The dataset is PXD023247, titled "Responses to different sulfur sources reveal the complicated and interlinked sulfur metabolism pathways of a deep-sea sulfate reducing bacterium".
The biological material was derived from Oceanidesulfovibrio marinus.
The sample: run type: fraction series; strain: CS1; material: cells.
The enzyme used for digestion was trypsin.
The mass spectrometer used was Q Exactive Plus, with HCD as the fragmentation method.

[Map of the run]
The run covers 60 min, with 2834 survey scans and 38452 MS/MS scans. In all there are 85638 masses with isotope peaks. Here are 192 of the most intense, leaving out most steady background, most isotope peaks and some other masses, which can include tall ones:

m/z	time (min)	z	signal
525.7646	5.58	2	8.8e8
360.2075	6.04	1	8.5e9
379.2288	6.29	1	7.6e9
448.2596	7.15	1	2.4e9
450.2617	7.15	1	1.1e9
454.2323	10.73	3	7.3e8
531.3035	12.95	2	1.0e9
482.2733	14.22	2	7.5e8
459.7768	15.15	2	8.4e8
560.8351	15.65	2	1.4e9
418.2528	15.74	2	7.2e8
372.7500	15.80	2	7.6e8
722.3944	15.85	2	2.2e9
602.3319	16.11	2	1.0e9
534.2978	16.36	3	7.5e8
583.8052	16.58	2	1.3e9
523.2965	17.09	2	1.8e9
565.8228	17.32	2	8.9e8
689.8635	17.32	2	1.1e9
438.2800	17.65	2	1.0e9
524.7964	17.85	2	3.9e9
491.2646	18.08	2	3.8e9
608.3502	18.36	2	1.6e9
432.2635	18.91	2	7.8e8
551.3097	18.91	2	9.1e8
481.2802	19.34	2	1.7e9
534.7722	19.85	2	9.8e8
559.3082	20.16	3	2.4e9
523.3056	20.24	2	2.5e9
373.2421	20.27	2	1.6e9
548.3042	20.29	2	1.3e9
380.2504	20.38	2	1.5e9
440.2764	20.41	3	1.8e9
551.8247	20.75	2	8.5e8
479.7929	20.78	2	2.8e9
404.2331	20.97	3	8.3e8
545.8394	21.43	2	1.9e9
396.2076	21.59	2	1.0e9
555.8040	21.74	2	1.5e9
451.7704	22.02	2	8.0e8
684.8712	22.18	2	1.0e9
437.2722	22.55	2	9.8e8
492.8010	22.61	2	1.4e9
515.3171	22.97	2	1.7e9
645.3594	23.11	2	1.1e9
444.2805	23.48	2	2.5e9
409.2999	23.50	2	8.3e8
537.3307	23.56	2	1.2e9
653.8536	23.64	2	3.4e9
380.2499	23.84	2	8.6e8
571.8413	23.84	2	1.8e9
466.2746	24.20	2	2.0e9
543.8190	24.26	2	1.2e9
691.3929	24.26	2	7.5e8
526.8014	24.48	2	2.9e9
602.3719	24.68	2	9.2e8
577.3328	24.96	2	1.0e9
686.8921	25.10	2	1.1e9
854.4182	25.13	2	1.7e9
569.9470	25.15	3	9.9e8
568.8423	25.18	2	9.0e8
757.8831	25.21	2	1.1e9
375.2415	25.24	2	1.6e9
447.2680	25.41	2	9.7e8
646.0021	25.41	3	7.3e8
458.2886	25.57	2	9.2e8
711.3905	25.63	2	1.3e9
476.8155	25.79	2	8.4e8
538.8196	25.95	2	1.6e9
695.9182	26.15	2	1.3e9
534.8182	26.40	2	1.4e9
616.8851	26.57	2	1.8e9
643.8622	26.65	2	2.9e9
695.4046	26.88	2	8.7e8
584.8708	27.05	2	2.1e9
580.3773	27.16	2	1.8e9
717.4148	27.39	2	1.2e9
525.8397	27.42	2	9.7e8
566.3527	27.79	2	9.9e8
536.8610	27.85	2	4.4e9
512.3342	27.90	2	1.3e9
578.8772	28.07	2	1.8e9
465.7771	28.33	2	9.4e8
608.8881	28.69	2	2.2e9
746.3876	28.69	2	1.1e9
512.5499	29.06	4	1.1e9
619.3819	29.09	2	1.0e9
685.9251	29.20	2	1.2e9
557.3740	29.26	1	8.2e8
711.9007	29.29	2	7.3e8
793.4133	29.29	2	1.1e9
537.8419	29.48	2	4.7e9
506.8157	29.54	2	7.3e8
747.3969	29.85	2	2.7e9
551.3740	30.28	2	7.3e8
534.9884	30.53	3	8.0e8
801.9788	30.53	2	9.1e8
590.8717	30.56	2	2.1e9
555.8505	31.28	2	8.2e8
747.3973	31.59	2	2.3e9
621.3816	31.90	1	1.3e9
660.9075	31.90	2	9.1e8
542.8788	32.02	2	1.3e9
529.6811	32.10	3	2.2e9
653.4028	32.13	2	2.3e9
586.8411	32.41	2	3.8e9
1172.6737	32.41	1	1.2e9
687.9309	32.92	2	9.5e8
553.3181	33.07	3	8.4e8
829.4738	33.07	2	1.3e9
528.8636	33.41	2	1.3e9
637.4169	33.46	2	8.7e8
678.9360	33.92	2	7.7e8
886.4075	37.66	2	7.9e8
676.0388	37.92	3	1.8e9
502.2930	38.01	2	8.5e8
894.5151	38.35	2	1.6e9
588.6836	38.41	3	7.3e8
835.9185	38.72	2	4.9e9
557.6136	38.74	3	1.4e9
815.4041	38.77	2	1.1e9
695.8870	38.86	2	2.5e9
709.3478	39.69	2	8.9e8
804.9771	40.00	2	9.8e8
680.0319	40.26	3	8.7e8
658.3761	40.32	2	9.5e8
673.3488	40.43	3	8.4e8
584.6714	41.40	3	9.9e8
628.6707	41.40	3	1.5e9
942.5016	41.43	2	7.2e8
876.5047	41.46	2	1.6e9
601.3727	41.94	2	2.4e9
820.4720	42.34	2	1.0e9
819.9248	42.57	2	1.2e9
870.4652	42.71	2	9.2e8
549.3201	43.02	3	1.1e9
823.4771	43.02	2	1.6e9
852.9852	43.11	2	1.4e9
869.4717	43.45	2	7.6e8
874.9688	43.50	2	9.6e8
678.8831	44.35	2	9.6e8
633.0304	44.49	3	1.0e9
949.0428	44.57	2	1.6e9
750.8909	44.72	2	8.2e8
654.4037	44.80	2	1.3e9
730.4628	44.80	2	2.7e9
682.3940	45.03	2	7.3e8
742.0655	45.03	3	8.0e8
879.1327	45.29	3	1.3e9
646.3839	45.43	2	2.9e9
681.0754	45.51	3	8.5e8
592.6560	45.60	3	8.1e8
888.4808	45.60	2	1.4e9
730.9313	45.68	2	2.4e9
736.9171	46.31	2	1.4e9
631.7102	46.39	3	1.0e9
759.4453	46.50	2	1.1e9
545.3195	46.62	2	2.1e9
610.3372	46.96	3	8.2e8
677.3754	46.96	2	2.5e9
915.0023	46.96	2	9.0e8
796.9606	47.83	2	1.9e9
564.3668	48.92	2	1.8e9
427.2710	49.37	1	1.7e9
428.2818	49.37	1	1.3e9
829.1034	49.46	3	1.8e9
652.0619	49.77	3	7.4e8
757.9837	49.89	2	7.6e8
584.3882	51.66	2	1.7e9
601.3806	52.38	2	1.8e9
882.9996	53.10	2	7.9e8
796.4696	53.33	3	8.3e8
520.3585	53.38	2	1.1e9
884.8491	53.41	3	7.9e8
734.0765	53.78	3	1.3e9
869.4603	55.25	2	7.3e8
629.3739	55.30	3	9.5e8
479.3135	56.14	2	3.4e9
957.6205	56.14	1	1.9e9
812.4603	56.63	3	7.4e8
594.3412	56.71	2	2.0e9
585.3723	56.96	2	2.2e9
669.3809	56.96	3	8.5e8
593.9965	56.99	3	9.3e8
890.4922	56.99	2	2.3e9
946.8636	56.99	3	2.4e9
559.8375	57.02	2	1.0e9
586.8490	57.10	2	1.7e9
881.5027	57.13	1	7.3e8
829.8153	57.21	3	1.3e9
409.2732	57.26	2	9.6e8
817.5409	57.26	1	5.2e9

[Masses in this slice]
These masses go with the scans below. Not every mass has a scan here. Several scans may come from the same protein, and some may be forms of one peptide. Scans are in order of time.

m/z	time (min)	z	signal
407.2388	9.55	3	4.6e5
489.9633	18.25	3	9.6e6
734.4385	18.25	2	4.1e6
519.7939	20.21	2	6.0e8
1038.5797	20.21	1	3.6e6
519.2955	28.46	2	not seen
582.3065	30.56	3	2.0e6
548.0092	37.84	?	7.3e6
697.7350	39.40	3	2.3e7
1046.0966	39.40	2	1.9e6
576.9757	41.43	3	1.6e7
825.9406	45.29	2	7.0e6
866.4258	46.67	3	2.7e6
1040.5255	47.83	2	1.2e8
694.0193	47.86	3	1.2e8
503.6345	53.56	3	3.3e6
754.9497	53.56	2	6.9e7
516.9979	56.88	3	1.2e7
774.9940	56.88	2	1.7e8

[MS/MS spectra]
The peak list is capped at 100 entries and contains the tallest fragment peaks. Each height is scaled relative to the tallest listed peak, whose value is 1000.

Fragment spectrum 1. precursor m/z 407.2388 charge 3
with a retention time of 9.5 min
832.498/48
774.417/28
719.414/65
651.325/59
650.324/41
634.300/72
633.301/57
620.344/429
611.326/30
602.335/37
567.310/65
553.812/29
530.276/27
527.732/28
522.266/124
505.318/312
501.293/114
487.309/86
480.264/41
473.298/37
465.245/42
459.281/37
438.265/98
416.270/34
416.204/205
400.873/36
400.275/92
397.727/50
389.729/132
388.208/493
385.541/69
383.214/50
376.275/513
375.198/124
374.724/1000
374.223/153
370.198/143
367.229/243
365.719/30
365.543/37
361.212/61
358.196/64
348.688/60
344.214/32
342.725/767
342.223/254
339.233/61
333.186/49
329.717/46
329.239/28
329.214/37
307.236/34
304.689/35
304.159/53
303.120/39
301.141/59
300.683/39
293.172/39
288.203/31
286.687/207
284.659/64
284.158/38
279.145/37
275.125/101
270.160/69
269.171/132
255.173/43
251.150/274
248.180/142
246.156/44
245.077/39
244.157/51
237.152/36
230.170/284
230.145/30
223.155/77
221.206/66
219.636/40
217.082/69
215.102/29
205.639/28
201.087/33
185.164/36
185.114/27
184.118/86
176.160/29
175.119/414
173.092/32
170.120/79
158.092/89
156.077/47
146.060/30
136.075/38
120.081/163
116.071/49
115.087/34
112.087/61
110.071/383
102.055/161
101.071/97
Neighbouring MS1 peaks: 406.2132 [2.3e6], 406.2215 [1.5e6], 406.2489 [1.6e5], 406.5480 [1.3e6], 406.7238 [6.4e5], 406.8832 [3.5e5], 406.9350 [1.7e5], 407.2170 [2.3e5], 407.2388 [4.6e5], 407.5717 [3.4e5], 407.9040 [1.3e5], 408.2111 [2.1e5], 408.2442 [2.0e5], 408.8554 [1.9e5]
Matches:
1. LHHLVDEK(tmt) (prob. 99%)
Source protein: DNA-directed RNA polymerase subunit beta (rpoB, A0ABX6NLD5)
Ion assignments:
* 376.28 = y1
* 388.21 = b3
* 620.34 = y3
* 110.07 = imm H
* 505.32 = y2
* 230.17 = whole tag
* 251.15 = b2
* 102.06 = imm E
* 370.20 = b3-H2O
* 501.29 = b4
* 487.31 = y2-H2O
* 223.16 = a2
* 719.41 = y4
* 358.20 = b6 2+
* 244.16 = y2-H2O 2+
* 832.50 = y5
* 465.25 = int(HLVD)
* 300.68 = b5 2+
* 602.34 = y3-H2O
* 473.30 = a4
* 553.81 = y7 2+

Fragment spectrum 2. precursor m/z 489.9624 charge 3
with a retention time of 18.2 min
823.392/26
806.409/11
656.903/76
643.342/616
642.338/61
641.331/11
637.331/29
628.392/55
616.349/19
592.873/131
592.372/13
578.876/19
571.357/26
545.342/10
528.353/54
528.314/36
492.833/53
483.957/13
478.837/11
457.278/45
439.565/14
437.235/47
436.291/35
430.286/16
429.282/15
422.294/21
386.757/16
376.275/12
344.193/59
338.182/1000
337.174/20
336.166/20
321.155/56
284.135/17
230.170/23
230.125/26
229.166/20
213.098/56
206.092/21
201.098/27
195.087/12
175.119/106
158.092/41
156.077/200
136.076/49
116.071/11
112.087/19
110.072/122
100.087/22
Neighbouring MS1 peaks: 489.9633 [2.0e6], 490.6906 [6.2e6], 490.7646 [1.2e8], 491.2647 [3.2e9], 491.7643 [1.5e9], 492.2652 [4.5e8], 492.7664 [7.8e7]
Matches:
1. (tmt)-K(tmt)GQVLAEAGH (prob. 99%)
Source protein: DNA-directed RNA polymerase subunit beta (rpoB, A0ABX6NLD5)
Ion assignments:
* 156.08 = y1
* 592.87 = b7 2+
* 110.07 = imm H
* 656.90 = b9 2+
* 213.10 = y2
* 628.39 = b8 2+
* 528.35 = b6 2+
* 492.83 = b5 2+
* 436.29 = b4 2+
* 230.17 = whole tag
* 284.14 = y3
* 386.76 = b3 2+
* 483.96 = precursor-H2O 3+
* 195.09 = y2-H2O
* 806.41 = y8-H2O

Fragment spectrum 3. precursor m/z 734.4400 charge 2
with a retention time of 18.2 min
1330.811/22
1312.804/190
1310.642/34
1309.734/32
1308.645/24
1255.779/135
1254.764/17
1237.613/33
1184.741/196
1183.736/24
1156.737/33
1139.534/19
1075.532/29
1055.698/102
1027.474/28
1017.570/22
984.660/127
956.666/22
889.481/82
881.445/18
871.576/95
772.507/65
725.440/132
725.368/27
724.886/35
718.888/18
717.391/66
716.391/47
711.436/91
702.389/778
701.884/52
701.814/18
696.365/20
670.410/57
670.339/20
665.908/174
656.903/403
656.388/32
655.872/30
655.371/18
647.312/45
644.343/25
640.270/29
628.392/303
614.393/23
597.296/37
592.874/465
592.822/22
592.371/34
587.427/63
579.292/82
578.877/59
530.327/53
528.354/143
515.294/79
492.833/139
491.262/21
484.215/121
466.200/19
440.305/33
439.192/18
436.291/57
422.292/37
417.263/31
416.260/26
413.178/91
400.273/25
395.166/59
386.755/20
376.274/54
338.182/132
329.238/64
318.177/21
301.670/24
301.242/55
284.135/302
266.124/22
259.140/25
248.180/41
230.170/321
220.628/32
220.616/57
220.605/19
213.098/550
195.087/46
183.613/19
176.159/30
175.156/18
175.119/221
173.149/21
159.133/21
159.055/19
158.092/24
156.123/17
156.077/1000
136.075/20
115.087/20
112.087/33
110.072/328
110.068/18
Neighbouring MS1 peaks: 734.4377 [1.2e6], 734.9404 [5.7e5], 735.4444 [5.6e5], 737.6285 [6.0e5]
The same neutral mass as scan 2, at another charge and at about the same time. Shared peaks include that scan's b5 2+, b6 2+, b7 2+, b8 2+, b9 2+, y1, y2 and y3.
Matches:
1. (tmt)-K(tmt)GQVLAEAGH (prob. 99%)
Source protein: DNA-directed RNA polymerase subunit beta (rpoB, A0ABX6NLD5)
Ion assignments:
* 156.08 = y1
* 213.10 = y2
* 592.87 = b7 2+
* 656.90 = b9 2+
* 110.07 = imm H
* 230.17 = whole tag
* 628.39 = b8 2+
* 284.14 = y3
* 1184.74 = b7
* 1312.80 = b9
* 528.35 = b6 2+
* 492.83 = b5 2+
* 1255.78 = b8
* 984.66 = b5
* 484.22 = y5
* 1055.70 = b6
* 871.58 = b4
* 413.18 = y4
* 579.29 = y6-H2O
* 772.51 = b3
* 587.43 = b1
* 395.17 = y4-H2O
* 195.09 = y2-H2O
* 597.30 = y6
* 956.67 = a5
* 266.12 = y3-H2O
* 696.37 = y7
* 466.20 = y5-H2O
* 881.45 = y9

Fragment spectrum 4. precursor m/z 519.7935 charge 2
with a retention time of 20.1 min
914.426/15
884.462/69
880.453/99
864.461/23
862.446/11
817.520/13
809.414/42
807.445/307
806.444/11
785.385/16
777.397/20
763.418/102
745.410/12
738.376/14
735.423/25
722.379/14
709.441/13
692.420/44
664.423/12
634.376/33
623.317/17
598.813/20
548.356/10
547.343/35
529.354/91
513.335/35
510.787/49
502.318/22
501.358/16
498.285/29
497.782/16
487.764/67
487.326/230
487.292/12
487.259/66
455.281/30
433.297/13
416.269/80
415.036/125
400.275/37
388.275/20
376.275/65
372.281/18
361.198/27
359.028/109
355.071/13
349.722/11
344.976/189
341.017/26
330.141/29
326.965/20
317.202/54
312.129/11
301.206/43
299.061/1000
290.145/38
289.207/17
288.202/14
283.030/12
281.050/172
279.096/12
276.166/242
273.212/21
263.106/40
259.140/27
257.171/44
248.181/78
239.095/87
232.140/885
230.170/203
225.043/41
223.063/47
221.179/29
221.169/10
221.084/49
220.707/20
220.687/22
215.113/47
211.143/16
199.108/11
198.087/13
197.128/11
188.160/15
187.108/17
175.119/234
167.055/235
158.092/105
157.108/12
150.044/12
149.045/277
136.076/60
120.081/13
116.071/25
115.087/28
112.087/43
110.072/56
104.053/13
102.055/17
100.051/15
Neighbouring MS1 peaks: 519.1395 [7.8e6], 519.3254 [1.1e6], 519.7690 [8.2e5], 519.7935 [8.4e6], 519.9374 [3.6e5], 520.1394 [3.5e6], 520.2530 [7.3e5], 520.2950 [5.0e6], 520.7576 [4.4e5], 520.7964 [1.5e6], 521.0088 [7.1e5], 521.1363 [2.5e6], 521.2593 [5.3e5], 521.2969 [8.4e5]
Matches:
1. (tmt)-SVLYDGR (prob. 99%)
Source protein: DNA-directed RNA polymerase subunit beta (rpoB, A0ABX6NLD5)
Ion assignments:
* 232.14 = y2
* 807.45 = b5
* 175.12 = y1
* 230.17 = whole tag
* 158.09 = y1-NH3
* 529.35 = b3
* 416.27 = b2
* 136.08 = imm Y
* 317.20 = b1
* 510.79 = precursor-H2O 2+
* 215.11 = y2-NH3
* 692.42 = b4
* 112.09 = imm R-NH3
* 330.14 = y3-NH3
* 864.46 = b6
* 388.28 = a2
* 289.21 = a1
* 623.32 = y5
* 501.36 = a3
* 722.38 = y6
* 157.11 = y1-H2O
* 664.42 = a4

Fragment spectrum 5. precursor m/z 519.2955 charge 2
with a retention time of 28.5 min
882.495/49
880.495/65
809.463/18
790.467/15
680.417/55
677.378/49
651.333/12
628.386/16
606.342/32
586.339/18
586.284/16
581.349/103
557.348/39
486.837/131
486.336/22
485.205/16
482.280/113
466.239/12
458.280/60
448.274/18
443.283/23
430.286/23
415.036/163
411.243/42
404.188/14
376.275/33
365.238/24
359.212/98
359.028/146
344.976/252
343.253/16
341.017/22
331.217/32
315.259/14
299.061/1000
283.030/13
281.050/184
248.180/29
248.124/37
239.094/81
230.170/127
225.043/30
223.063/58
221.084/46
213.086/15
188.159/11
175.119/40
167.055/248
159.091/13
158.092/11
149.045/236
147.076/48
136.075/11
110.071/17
Matches:
1. (tmt)-NVYAITQ (prob. 60%)
2. something unlisted (prob. 40%)
Source protein: DNA-directed RNA polymerase subunit beta (rpoB, A0ABX6NLD5), if the peptide is right
Ion assignments:
* 230.17 = whole tag
* 677.38 = b4
* 147.08 = y1
* 248.12 = y2
* 606.34 = b3
* 443.28 = b2
* 790.47 = b5
* 136.08 = imm Y

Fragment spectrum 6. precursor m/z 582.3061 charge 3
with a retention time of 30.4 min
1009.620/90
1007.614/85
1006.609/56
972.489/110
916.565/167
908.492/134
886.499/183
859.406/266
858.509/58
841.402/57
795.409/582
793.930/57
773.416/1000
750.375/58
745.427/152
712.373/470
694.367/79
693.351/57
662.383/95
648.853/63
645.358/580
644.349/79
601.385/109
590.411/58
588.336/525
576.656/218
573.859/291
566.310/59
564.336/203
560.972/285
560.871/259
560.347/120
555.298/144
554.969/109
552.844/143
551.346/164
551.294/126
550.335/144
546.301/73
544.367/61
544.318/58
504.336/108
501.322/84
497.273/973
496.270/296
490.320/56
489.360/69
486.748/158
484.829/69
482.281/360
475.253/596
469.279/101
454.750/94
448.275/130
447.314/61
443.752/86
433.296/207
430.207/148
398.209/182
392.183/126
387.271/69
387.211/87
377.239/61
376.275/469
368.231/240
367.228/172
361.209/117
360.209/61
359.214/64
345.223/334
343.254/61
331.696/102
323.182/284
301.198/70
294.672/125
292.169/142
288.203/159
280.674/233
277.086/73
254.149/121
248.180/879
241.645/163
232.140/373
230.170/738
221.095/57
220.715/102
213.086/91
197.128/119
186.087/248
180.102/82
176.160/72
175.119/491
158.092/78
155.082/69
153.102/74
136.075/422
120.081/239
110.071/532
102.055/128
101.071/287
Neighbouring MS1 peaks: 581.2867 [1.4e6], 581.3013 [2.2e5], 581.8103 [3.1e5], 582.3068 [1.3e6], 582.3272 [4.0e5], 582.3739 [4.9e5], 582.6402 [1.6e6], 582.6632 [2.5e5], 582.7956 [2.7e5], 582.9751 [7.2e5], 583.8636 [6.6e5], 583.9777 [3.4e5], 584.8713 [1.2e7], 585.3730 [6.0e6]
Matches:
1. (tmt)-MNIGQIM(ox)ETHLGR (prob. 99%)
Source protein: DNA-directed RNA polymerase subunit beta (rpoB, A0ABX6NLD5)
Ion assignments:
* 773.42 = b5
* 230.17 = whole tag
* 475.25 = b2
* 795.41 = y7-CH4SO
* 645.36 = b4
* 110.07 = imm H
* 588.34 = b3
* 175.12 = y1
* 712.37 = y6
* 232.14 = y2
* 482.28 = y4
* 345.22 = y3
* 101.07 = imm Q
* 560.97 = precursor-CH4SO 3+
* 859.41 = y7
* 886.50 = b6
* 398.21 = y7-CH4SO 2+
* 241.65 = y4 2+
* 486.75 = y8 2+
* 430.21 = y7 2+
* 292.17 = y5 2+
* 908.49 = y8-CH4SO
* 102.06 = imm E
* 560.35 = a3
* 361.21 = b1
* 972.49 = y8
* 454.75 = y8-CH4SO 2+
* 694.37 = y6-H2O
* 158.09 = y1-NH3
* 858.51 = a6
* 841.40 = y7-H2O

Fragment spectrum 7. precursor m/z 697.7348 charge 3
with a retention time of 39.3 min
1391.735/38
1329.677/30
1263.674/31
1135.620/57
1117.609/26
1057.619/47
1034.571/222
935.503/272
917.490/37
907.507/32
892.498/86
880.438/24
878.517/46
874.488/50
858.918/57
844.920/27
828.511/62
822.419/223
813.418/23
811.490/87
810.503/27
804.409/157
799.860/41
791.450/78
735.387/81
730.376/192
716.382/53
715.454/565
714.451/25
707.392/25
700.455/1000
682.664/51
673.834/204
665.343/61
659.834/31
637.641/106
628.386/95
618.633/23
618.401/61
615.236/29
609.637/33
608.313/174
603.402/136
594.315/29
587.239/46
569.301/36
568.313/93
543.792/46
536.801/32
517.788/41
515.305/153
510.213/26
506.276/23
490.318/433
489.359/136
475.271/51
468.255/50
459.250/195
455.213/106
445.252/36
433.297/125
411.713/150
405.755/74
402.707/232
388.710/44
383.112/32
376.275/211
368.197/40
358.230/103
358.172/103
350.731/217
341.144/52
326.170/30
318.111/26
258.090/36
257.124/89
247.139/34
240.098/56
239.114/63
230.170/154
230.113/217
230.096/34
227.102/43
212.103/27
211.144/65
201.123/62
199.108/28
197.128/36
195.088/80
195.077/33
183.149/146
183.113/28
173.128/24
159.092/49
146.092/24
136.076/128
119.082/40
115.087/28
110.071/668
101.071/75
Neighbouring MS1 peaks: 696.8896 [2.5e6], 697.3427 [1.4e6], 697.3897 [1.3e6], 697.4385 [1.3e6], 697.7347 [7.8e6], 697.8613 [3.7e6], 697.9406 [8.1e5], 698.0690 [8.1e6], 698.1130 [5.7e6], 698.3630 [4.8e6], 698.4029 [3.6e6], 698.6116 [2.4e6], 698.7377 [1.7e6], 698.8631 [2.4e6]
Matches:
1. (tmt)-STGPYSLVTQQPLGGK(tmt) (prob. 99%)
Source protein: DNA-directed RNA polymerase subunit beta (rpoB, A0ABX6NLD5)
Ion assignments:
* 700.46 = y5
* 490.32 = y3
* 935.50 = b7
* 822.42 = b6
* 1034.57 = b8
* 350.73 = y5 2+
* 376.28 = y1
* 804.41 = b6-H2O
* 230.17 = whole tag
* 603.40 = y4
* 136.08 = imm Y
* 433.30 = y2
* 358.17 = int(TQQ)
* 811.49 = y6-NH3
* 735.39 = b5
* 101.07 = imm Q
* 828.51 = y6
* 1135.62 = b9
* 475.27 = b3
* 1057.62 = y8
* 1391.74 = b11
* 917.49 = b7-H2O
* 907.51 = a7
* 1263.67 = b10
* 1117.61 = b9-H2O
* 707.39 = a5
Likely also present: (tmt)-GIDIYTHGEMIPC(cam)HGYPELK(tmt) (4+, m/z 697.86): y2 489.36, b3 515.31, y3 618.40, b4 628.39, y4 715.45, b5 791.45, y5 878.52, b6 892.50, y9 1329.68

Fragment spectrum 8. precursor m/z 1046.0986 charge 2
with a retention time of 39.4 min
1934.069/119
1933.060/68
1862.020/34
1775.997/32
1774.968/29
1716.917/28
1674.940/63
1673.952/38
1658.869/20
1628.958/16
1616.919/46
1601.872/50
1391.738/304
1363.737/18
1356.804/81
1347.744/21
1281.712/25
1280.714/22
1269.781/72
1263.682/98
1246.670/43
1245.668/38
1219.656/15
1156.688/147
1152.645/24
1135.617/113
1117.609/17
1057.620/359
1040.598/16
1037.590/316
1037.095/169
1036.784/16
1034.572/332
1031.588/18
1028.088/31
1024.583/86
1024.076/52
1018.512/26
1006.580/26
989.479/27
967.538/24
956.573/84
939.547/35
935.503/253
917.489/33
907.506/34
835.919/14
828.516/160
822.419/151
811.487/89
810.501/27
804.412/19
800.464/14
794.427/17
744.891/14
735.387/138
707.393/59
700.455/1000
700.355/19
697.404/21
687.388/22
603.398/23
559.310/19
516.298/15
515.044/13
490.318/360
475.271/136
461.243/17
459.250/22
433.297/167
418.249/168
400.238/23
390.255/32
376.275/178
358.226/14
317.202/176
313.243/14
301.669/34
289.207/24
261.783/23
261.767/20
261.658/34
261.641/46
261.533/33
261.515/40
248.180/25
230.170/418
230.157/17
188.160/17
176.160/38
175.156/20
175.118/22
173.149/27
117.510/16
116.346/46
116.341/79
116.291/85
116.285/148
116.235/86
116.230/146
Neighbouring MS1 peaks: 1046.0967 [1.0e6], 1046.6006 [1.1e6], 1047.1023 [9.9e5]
Same neutral mass as scan 7, at another charge and at about the same time. Recurring here: scan 7's b11, y1, y2, y3, y4, y5, y6 and y8.
Matches:
1. (tmt)-STGPYSLVTQQPLGGK(tmt) (prob. 99%)
Source protein: DNA-directed RNA polymerase subunit beta (rpoB, A0ABX6NLD5)
Ion assignments:
* 700.46 = y5
* 230.17 = whole tag
* 490.32 = y3
* 1057.62 = y8
* 1034.57 = b8
* 1037.59 = precursor-NH3 2+
* 1391.74 = b11
* 935.50 = b7
* 376.28 = y1
* 317.20 = b1
* 1037.10 = precursor-H2O 2+
* 418.25 = b2
* 433.30 = y2
* 828.52 = y6
* 822.42 = b6
* 1156.69 = y9
* 735.39 = b5
* 475.27 = b3
* 1135.62 = b9
* 1263.68 = b10
* 811.49 = y6-NH3
* 956.57 = y7
* 1356.80 = y11
* 1269.78 = y10
* 707.39 = a5
* 1601.87 = b13
* 1616.92 = y13
* 1246.67 = b10-H2O iso1
* 1673.95 = y14
* 1245.67 = b10-H2O
* 939.55 = y7-NH3
* 907.51 = a7
* 917.49 = b7-H2O
* 390.26 = a2
* 1006.58 = a8
* 289.21 = a1
* 400.24 = b2-H2O
* 603.40 = y4
* 804.41 = b6-H2O
* 1363.74 = a11
* 794.43 = a6
* 1117.61 = b9-H2O
* 1040.60 = y8-NH3

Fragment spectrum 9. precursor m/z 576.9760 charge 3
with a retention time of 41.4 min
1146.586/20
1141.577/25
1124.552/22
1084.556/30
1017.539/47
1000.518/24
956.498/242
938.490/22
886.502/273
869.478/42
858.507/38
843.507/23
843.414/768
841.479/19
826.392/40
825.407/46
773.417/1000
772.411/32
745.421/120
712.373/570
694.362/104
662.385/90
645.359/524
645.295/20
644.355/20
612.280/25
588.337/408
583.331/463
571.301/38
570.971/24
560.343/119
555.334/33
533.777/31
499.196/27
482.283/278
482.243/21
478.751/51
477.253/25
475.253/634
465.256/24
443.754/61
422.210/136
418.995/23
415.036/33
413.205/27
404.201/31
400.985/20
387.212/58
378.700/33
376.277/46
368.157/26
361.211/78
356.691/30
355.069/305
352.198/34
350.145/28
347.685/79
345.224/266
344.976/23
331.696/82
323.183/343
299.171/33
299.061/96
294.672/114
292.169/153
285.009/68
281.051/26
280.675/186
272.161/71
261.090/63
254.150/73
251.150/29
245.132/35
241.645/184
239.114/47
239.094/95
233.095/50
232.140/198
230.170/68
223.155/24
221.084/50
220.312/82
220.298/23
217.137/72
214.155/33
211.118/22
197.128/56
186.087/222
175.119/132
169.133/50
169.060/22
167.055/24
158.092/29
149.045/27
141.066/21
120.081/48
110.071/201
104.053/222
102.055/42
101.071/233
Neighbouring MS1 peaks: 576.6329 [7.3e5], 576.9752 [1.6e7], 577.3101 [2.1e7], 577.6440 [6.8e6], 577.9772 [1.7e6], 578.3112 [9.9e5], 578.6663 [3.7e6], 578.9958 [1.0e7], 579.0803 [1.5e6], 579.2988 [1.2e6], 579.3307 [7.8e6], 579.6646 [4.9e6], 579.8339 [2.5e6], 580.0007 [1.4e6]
Relative to scan 6, the neutral mass is about 15.99 Da lighter. Shared peaks include scan 6's b6, y1, y2, y3, y4, y4 2+, y5 2+ and y6. Shifted by that mass, divided by the ion's charge: scan 6's y7 to 843.41, y7 2+ to 422.21, y8 to 956.50, y8 2+ to 478.75.
Matches:
1. (tmt)-MNIGQIMETHLGR (prob. 99%)
Source protein: DNA-directed RNA polymerase subunit beta (rpoB, A0ABX6NLD5)
Ion assignments:
* 773.42 = b5
* 843.41 = y7
* 475.25 = b2
* 712.37 = y6
* 645.36 = b4
* 583.33 = y5
* 588.34 = b3
* 482.28 = y4
* 886.50 = b6
* 345.22 = y3
* 956.50 = y8
* 101.07 = imm Q
* 104.05 = imm M
* 186.09 = int(GQ)
* 110.07 = imm H
* 232.14 = y2
* 241.65 = y4 2+
* 292.17 = y5 2+
* 422.21 = y7 2+
* 175.12 = y1
* 745.42 = a5
* 560.34 = a3
* 694.36 = y6-H2O
* 347.69 = y6-H2O 2+
* 361.21 = b1
* 217.14 = int(IM-CO)
* 230.17 = whole tag
* 261.09 = int(ME)
* 478.75 = y8 2+
* 233.10 = int(ME-CO)
* 239.11 = int(TH)
* 1017.54 = b7
* 825.41 = y7-H2O
* 102.06 = imm E
* 869.48 = b6-NH3
* 826.39 = y7-NH3
* 571.30 = precursor-H2O 3+ iso1
* 858.51 = a6
* 245.13 = int(IM)
* 352.20 = int(THL)
* 299.17 = int(IGQ)
* 533.78 = y9-H2O 2+
* 1084.56 = y9
* 356.69 = y6 2+
* 158.09 = y1-NH3
* 251.15 = int(HL)
* 350.15 = int(ETH-H2O)
* 413.21 = y7-H2O 2+
* 499.20 = int(METH)
* 368.16 = int(ETH)
* 1141.58 = y10
* 465.26 = y4-NH3
* 223.16 = int(HL-CO)
* 570.97 = precursor-H2O 3+
* 1000.52 = b7-NH3
* 1124.55 = y10-NH3
* 938.49 = y8-H2O
* 211.12 = int(TH-CO)
* 1146.59 = b8

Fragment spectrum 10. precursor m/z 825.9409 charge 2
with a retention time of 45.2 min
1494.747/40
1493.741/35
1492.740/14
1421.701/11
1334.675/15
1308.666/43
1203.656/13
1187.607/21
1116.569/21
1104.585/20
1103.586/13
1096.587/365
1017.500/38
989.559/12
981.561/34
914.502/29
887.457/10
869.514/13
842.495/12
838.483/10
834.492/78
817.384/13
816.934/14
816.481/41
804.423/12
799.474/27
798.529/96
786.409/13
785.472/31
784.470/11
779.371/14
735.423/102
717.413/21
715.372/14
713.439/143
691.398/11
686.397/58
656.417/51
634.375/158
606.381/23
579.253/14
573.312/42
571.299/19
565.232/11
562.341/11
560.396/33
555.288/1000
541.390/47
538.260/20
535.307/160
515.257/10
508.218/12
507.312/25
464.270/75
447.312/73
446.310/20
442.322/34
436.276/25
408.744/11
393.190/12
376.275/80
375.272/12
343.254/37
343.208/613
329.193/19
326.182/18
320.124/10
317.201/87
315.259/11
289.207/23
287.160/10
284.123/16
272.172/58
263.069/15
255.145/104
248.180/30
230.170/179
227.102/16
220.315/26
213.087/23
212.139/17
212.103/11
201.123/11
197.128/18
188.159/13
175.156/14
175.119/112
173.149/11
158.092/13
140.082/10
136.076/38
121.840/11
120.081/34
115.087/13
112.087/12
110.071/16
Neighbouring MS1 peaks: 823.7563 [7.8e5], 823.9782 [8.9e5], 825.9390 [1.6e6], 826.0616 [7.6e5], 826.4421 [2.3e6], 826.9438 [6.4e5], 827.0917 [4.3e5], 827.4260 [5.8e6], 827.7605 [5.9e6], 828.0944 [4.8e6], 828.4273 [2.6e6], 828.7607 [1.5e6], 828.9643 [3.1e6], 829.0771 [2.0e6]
Matches:
1. (tmt)-SFAVTVFDPDAPR (prob. 99%)
Source protein: Kinase inhibitor (DQK91_21315, A0A6P1Z9Y5)
Ion assignments:
* 555.29 = y5
* 343.21 = y3
* 1096.59 = b8
* 230.17 = whole tag
* 535.31 = b3
* 634.38 = b4
* 175.12 = y1
* 255.15 = y2-NH3
* 735.42 = b5
* 317.20 = b1
* 834.49 = b6
* 464.27 = b2
* 272.17 = y2
* 1308.67 = b10
* 816.48 = b6-H2O
* 1017.50 = y9
* 120.08 = imm F
* 981.56 = b7
* 436.28 = a2
* 507.31 = a3
* 289.21 = a1
* 606.38 = a4
* 213.09 = int(DP)
* 1187.61 = y11
* 1116.57 = y10
* 717.41 = b5-H2O
* 538.26 = y5-NH3
* 326.18 = y3-NH3
* 284.12 = int(PDA)
* 1334.68 = y12
* 816.93 = precursor-H2O 2+
* 158.09 = y1-NH3
* 817.38 = y7
* 112.09 = imm R-NH3
* 201.12 = int(VT)

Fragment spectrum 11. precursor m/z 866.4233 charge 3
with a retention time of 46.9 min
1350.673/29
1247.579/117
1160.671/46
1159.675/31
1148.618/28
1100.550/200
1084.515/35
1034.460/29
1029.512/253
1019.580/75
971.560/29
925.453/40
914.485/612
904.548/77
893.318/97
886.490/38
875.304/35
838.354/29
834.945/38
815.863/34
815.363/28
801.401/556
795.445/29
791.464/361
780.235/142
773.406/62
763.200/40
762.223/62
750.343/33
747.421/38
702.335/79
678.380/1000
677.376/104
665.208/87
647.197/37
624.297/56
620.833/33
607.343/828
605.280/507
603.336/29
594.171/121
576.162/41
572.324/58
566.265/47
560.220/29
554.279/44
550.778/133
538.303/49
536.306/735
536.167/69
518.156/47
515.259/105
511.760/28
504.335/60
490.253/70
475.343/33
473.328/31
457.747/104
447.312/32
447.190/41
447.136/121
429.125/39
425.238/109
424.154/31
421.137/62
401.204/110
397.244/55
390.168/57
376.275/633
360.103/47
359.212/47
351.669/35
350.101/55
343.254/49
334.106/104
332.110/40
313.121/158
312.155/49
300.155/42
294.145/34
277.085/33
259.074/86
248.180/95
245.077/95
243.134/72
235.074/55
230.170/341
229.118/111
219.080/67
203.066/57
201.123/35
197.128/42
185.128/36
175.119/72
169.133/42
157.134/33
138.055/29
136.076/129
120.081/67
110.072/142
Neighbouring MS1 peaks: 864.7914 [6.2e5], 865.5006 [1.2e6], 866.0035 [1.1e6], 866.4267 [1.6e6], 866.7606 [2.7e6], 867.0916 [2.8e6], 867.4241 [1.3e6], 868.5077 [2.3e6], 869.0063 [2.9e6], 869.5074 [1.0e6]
Matches:
1. (tmt)-EMDPVIDAM(ox)SDEDLLAAC(cam)K(tmt) (prob. 99%)
Source protein: DNA-directed RNA polymerase subunit beta (rpoB, A0ABX6NLD5)
Ion assignments:
* 678.38 = y4
* 607.34 = y3
* 536.31 = y2
* 376.28 = y1
* 914.49 = b6
* 801.40 = b5
* 605.28 = b3
* 791.46 = y5
* 230.17 = whole tag
* 1029.51 = b7
* 1100.55 = b8
* 447.14 = int(SDED)
* 1247.58 = b9
* 229.12 = int(ID)
* 425.24 = int(DPVI)
* 334.11 = int(DAM(ox))
* 245.08 = int(DE)
* 702.34 = b4
* 904.55 = y6
* 1019.58 = y7
* 490.25 = b2
* 219.08 = int(AM(ox))
* 421.14 = int(DAM(ox)S)
* 773.41 = a5
* 203.07 = int(SD)
* 235.07 = int(M(ox)S)
* 350.10 = int(M(ox)SD)
* 312.16 = int(DPV)
* 360.10 = int(DED)
* 359.21 = b1
* 169.13 = int(PV-CO)
* 300.16 = int(IDA)
* 197.13 = int(PV)
* 447.19 = int(IDAM(ox))
* 332.11 = int(SDE)
* 886.49 = a6
* 185.13 = int(LA)
* 201.12 = int(ID-CO)
* 157.13 = int(LA-CO)
* 1350.67 = y10
* 1148.62 = y8

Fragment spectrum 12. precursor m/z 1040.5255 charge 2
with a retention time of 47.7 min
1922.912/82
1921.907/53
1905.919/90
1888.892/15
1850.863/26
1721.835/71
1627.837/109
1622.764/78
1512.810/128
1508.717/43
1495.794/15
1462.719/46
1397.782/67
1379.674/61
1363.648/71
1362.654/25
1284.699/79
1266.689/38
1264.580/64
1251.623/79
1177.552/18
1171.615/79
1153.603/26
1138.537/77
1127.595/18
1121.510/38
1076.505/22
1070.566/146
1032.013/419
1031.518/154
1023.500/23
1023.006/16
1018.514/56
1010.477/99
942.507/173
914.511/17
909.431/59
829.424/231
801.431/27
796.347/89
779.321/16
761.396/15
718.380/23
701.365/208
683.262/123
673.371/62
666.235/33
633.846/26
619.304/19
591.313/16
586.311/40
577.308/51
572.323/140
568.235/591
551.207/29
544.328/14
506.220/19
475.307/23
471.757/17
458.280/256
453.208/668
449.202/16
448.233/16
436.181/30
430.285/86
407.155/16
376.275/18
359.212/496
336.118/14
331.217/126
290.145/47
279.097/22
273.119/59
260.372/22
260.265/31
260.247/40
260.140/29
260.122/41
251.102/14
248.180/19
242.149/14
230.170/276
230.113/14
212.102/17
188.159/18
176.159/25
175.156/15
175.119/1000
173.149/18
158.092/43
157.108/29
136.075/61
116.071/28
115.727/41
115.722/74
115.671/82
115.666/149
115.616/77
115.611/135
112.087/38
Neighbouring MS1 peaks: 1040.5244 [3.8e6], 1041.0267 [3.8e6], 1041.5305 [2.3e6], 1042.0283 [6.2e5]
Matches:
1. (tmt)-EVNEQLQTLIDDYDR (prob. 99%)
Source protein: DNA-directed RNA polymerase subunit beta (rpoB, A0ABX6NLD5)
Ion assignments:
* 175.12 = y1
* 453.21 = y3
* 568.24 = y4
* 359.21 = b1
* 1032.01 = precursor-NH3 2+
* 230.17 = whole tag
* 458.28 = b2
* 829.42 = b5
* 701.37 = b4
* 942.51 = b6
* 1031.52 = precursor-H2O 2+
* 1070.57 = b7
* 572.32 = b3
* 1512.81 = b11
* 331.22 = a1
* 683.26 = y5
* 1627.84 = b12
* 1010.48 = y8
* 1905.92 = b14
* 796.35 = y6
* 430.29 = a2
* 1284.70 = b9
* 1251.62 = y10
* 1171.62 = b8
* 1622.76 = y13
* 1138.54 = y9
* 1721.84 = y14
* 1397.78 = b10
* 673.37 = a4
* 1379.67 = y11
* 136.08 = imm Y
* 909.43 = y7
* 273.12 = y2-NH3
* 290.15 = y2
* 1508.72 = y12
* 158.09 = y1-NH3
* 1266.69 = b9-H2O
* 1121.51 = y9-NH3
* 112.09 = imm R-NH3
* 666.24 = y5-NH3
* 436.18 = y3-NH3
* 157.11 = y1-H2O
* 551.21 = y4-NH3
* 801.43 = a5
* 1153.60 = b8-H2O
* 1362.65 = y11-NH3
* 279.10 = int(DY)
* 914.51 = a6
* 212.10 = int(QT-H2O)
* 779.32 = y6-NH3
* 1888.89 = b14-NH3
* 1495.79 = b11-NH3
* 230.11 = int(QT)
* 251.10 = int(DY-CO)
* 544.33 = a3
* 242.15 = int(QL)

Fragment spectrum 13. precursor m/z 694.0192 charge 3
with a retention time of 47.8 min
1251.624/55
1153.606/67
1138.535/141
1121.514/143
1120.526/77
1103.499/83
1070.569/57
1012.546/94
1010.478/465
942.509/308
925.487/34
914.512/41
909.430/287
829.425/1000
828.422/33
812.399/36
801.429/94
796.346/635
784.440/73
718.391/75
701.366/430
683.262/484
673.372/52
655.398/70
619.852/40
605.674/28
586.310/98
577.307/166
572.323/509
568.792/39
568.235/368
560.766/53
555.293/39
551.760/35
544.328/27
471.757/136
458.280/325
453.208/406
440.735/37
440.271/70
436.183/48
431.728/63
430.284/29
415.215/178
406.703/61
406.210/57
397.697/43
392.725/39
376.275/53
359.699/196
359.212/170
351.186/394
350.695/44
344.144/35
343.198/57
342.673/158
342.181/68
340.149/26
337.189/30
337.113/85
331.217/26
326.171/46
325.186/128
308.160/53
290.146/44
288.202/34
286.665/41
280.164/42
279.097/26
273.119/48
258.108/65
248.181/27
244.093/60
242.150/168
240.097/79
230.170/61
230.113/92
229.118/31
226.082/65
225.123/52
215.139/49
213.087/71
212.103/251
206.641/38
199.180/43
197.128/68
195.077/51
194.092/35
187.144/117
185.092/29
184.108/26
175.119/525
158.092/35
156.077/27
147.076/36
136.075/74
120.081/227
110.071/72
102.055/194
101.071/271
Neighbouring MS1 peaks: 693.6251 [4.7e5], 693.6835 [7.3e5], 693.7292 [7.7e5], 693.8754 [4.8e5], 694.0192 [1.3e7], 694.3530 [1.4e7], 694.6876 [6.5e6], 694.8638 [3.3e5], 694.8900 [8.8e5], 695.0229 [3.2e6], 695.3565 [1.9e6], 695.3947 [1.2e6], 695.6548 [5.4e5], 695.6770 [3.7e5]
The same neutral mass as scan 12, in a different charge state and at about the same time. The peaks in common include scan 12's y3, y4, y5, y6, y7, y8, y9 and y10.
Matches:
1. (tmt)-EVNEQLQTLIDDYDR (prob. 99%)
Source protein: DNA-directed RNA polymerase subunit beta (rpoB, A0ABX6NLD5)
Ion assignments:
* 829.43 = b5
* 796.35 = y6
* 175.12 = y1
* 572.32 = b3
* 683.26 = y5
* 1010.48 = y8
* 701.37 = b4
* 453.21 = y3
* 568.24 = y4
* 458.28 = b2
* 942.51 = b6
* 909.43 = y7
* 101.07 = imm Q
* 212.10 = int(QT-H2O)
* 102.06 = imm E
* 359.21 = b1
* 242.15 = int(QL)
* 1121.51 = y9-NH3
* 1138.54 = y9
* 325.19 = int(LQT-H2O)
* 187.14 = int(TL-CO)
* 801.43 = a5
* 230.11 = int(QT)
* 240.10 = int(EQ-H2O)
* 1120.53 = y9-H2O
* 136.08 = imm Y
* 440.27 = b2-H2O
* 197.13 = int(TL-H2O)
* 1153.61 = b8-H2O
* 226.08 = int(NE-H2O)
* 258.11 = int(EQ)
* 230.17 = whole tag
* 244.09 = int(NE)
* 1070.57 = b7
* 343.20 = int(LQT)
* 1251.62 = y10
* 560.77 = y9-H2O 2+
* 673.37 = a4
* 215.14 = int(TL)
* 436.18 = y3-NH3
* 273.12 = y2-NH3
* 290.15 = y2
* 914.51 = a6
* 555.29 = b3-NH3
* 812.40 = b5-NH3
* 344.14 = int(IDD)
* 158.09 = y1-NH3
* 925.49 = b6-NH3
* 229.12 = int(ID)
* 430.28 = a2
* 544.33 = a3
* 279.10 = int(DY)
* 331.22 = a1

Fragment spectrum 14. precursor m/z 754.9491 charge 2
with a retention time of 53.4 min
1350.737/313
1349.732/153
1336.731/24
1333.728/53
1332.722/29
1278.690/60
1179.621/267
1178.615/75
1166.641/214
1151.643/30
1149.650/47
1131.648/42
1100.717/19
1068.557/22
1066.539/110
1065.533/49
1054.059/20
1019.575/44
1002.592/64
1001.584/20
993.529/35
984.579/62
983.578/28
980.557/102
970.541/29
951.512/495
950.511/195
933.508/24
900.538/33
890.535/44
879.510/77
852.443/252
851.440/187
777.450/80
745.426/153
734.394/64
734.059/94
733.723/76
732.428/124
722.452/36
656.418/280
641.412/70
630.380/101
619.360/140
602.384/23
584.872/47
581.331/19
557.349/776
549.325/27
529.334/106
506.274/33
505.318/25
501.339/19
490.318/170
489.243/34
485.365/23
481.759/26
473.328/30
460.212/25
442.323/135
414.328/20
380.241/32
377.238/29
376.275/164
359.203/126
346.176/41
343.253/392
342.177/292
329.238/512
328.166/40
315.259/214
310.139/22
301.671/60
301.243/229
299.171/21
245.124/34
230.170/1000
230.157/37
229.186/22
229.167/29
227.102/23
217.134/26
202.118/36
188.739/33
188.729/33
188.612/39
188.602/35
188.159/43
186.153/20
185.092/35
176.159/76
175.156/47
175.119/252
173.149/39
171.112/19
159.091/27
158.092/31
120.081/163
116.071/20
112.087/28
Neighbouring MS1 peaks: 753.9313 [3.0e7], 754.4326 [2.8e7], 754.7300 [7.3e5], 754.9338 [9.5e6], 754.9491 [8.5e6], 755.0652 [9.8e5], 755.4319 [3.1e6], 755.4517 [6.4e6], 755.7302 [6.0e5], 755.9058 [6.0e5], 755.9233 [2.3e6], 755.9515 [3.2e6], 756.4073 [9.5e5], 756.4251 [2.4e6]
Matches:
1. (tmt)-IWTFIENK(tmt) (prob. 99%)
Source protein: DNA-directed RNA polymerase subunit beta (rpoB, A0ABX6NLD5)
Ion assignments:
* 230.17 = whole tag
* 343.25 = b1
* 315.26 = a1
* 1166.64 = y7
* 490.32 = y2
* 376.28 = y1
* 120.08 = imm F
* 619.36 = y3
* 529.33 = b2
* 980.56 = y6
* 630.38 = b3
* 777.45 = b4
* 879.51 = y5
* 1019.58 = b6
* 890.54 = b5
* 159.09 = imm W
* 602.38 = a3
* 501.34 = a2

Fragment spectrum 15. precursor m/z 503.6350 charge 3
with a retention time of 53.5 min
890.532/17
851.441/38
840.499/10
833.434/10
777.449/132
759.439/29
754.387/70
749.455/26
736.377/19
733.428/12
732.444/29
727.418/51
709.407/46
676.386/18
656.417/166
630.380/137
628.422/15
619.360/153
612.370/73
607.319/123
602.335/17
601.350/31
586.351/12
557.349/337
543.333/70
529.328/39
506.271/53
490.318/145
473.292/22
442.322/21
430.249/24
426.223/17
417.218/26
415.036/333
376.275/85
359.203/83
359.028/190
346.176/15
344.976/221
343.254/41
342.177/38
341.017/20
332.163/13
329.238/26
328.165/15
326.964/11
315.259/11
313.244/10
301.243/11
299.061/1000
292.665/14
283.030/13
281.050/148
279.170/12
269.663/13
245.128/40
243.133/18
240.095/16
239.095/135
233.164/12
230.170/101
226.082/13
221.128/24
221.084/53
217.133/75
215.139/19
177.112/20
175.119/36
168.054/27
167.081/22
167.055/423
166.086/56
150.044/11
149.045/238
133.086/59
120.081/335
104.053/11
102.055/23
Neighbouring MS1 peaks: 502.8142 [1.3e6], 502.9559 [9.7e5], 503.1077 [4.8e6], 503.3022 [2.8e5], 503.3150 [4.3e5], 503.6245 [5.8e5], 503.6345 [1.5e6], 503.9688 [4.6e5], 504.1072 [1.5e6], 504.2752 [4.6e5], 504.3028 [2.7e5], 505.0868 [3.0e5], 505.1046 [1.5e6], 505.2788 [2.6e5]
Same neutral mass as scan 14, at another charge and at about the same time. Recurring here: scan 14's b1, b2, b3, b4, b5, y1, y2 and y3.
Matches:
1. (tmt)-IWTFIENK(tmt) (prob. 99%)
Source protein: DNA-directed RNA polymerase subunit beta (rpoB, A0ABX6NLD5)
Ion assignments:
* 120.08 = imm F
* 619.36 = y3
* 490.32 = y2
* 630.38 = b3
* 777.45 = b4
* 230.17 = whole tag
* 376.28 = y1
* 612.37 = b3-H2O
* 343.25 = b1
* 529.33 = b2
* 601.35 = y3-H2O
* 759.44 = b4-H2O
* 732.44 = y4
* 749.46 = a4
* 102.06 = imm E
* 473.29 = y2-NH3
* 890.53 = b5
* 602.34 = y3-NH3
* 315.26 = a1

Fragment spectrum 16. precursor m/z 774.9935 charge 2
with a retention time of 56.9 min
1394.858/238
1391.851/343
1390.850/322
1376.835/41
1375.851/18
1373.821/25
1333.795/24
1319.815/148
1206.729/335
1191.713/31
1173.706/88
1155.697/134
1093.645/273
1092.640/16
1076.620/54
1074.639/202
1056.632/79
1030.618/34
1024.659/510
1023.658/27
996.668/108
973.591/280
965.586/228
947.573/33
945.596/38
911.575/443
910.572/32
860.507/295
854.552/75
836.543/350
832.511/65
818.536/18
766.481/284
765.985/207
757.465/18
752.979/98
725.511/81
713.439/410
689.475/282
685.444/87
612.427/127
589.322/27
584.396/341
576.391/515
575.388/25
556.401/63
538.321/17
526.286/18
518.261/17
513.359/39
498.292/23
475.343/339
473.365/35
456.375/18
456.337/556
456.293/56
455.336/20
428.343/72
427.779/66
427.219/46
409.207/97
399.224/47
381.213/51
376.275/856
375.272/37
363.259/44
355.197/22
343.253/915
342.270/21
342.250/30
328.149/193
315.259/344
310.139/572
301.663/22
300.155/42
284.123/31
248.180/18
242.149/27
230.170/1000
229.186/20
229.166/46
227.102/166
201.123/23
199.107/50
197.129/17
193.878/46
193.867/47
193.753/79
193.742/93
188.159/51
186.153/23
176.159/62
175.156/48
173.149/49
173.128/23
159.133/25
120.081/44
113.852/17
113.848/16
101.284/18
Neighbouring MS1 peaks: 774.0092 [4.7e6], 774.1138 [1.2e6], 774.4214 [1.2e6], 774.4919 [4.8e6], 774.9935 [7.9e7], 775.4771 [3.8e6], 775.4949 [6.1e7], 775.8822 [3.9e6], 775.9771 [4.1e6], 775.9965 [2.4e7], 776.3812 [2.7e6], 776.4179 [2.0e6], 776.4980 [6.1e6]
Matches:
1. (tmt)-LLQEFLTVK(tmt) (prob. 99%)
Source protein: DNA-directed RNA polymerase subunit beta (rpoB, A0ABX6NLD5)
Ion assignments:
* 230.17 = whole tag
* 343.25 = b1
* 376.28 = y1
* 456.34 = b2
* 576.39 = y3
* 713.44 = b4
* 836.54 = y5
* 315.26 = a1
* 584.40 = b3
* 475.34 = y2
* 1206.73 = y8
* 860.51 = b5
* 766.48 = precursor-NH3 2+
* 689.48 = y4
* 973.59 = b6
* 1093.65 = y7
* 965.59 = y6
* 765.99 = precursor-H2O 2+
* 1074.64 = b7
* 1155.70 = b8-H2O
* 1173.71 = b8
* 685.44 = a4
* 1056.63 = b7-H2O
* 428.34 = a2
* 832.51 = a5
* 556.40 = a3
* 1076.62 = y7-NH3
* 120.08 = imm F
* 945.60 = a6
* 947.57 = y6-H2O
* 242.15 = int(LQ)
* 201.12 = int(TV)
* 173.13 = int(TV-CO)
* 818.54 = y5-H2O
* 518.26 = int(LQEF)
* 538.32 = y7-H2O 2+

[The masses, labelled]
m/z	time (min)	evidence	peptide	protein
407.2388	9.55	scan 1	LHHLVDEK(tmt)	rpoB
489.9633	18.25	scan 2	(tmt)-K(tmt)GQVLAEAGH	rpoB
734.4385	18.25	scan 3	(tmt)-K(tmt)GQVLAEAGH	rpoB
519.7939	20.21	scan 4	(tmt)-SVLYDGR	rpoB
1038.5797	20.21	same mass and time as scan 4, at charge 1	(tmt)-SVLYDGR	rpoB
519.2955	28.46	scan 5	(tmt)-NVYAITQ (uncertain)	rpoB, if the peptide is right
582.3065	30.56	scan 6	(tmt)-MNIGQIM(ox)ETHLGR	rpoB
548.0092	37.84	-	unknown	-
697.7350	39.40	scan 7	(tmt)-STGPYSLVTQQPLGGK(tmt)	rpoB
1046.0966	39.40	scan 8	(tmt)-STGPYSLVTQQPLGGK(tmt)	rpoB
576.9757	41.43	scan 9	(tmt)-MNIGQIMETHLGR	rpoB
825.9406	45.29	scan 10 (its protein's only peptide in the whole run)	(tmt)-SFAVTVFDPDAPR	Kinase inhibitor (A0A6P1Z9Y5) (rests on one peptide)
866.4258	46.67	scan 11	(tmt)-EMDPVIDAM(ox)SDEDLLAAC(cam)K(tmt)	rpoB
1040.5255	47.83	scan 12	(tmt)-EVNEQLQTLIDDYDR	rpoB
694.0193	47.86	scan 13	(tmt)-EVNEQLQTLIDDYDR	rpoB
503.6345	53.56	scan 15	(tmt)-IWTFIENK(tmt)	rpoB
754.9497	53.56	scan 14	(tmt)-IWTFIENK(tmt)	rpoB
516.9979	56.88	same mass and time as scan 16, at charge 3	(tmt)-LLQEFLTVK(tmt)	rpoB
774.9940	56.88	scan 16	(tmt)-LLQEFLTVK(tmt)	rpoB

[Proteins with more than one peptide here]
- Scans 1, 2, 3, 4, 6, 7, 8, 9, 11, 12, 13, 14, 15 and 16: 9 peptides of DNA-directed RNA polymerase subunit beta (rpoB, A0ABX6NLD5). These scans cover residues 975-982, 993-1002, 1025-1039, 1126-1138, 1172-1190, 1226-1232, 1251-1258, 1263-1278 and 1302-1310 of its 1367 residues. Scan 5 may belong here too.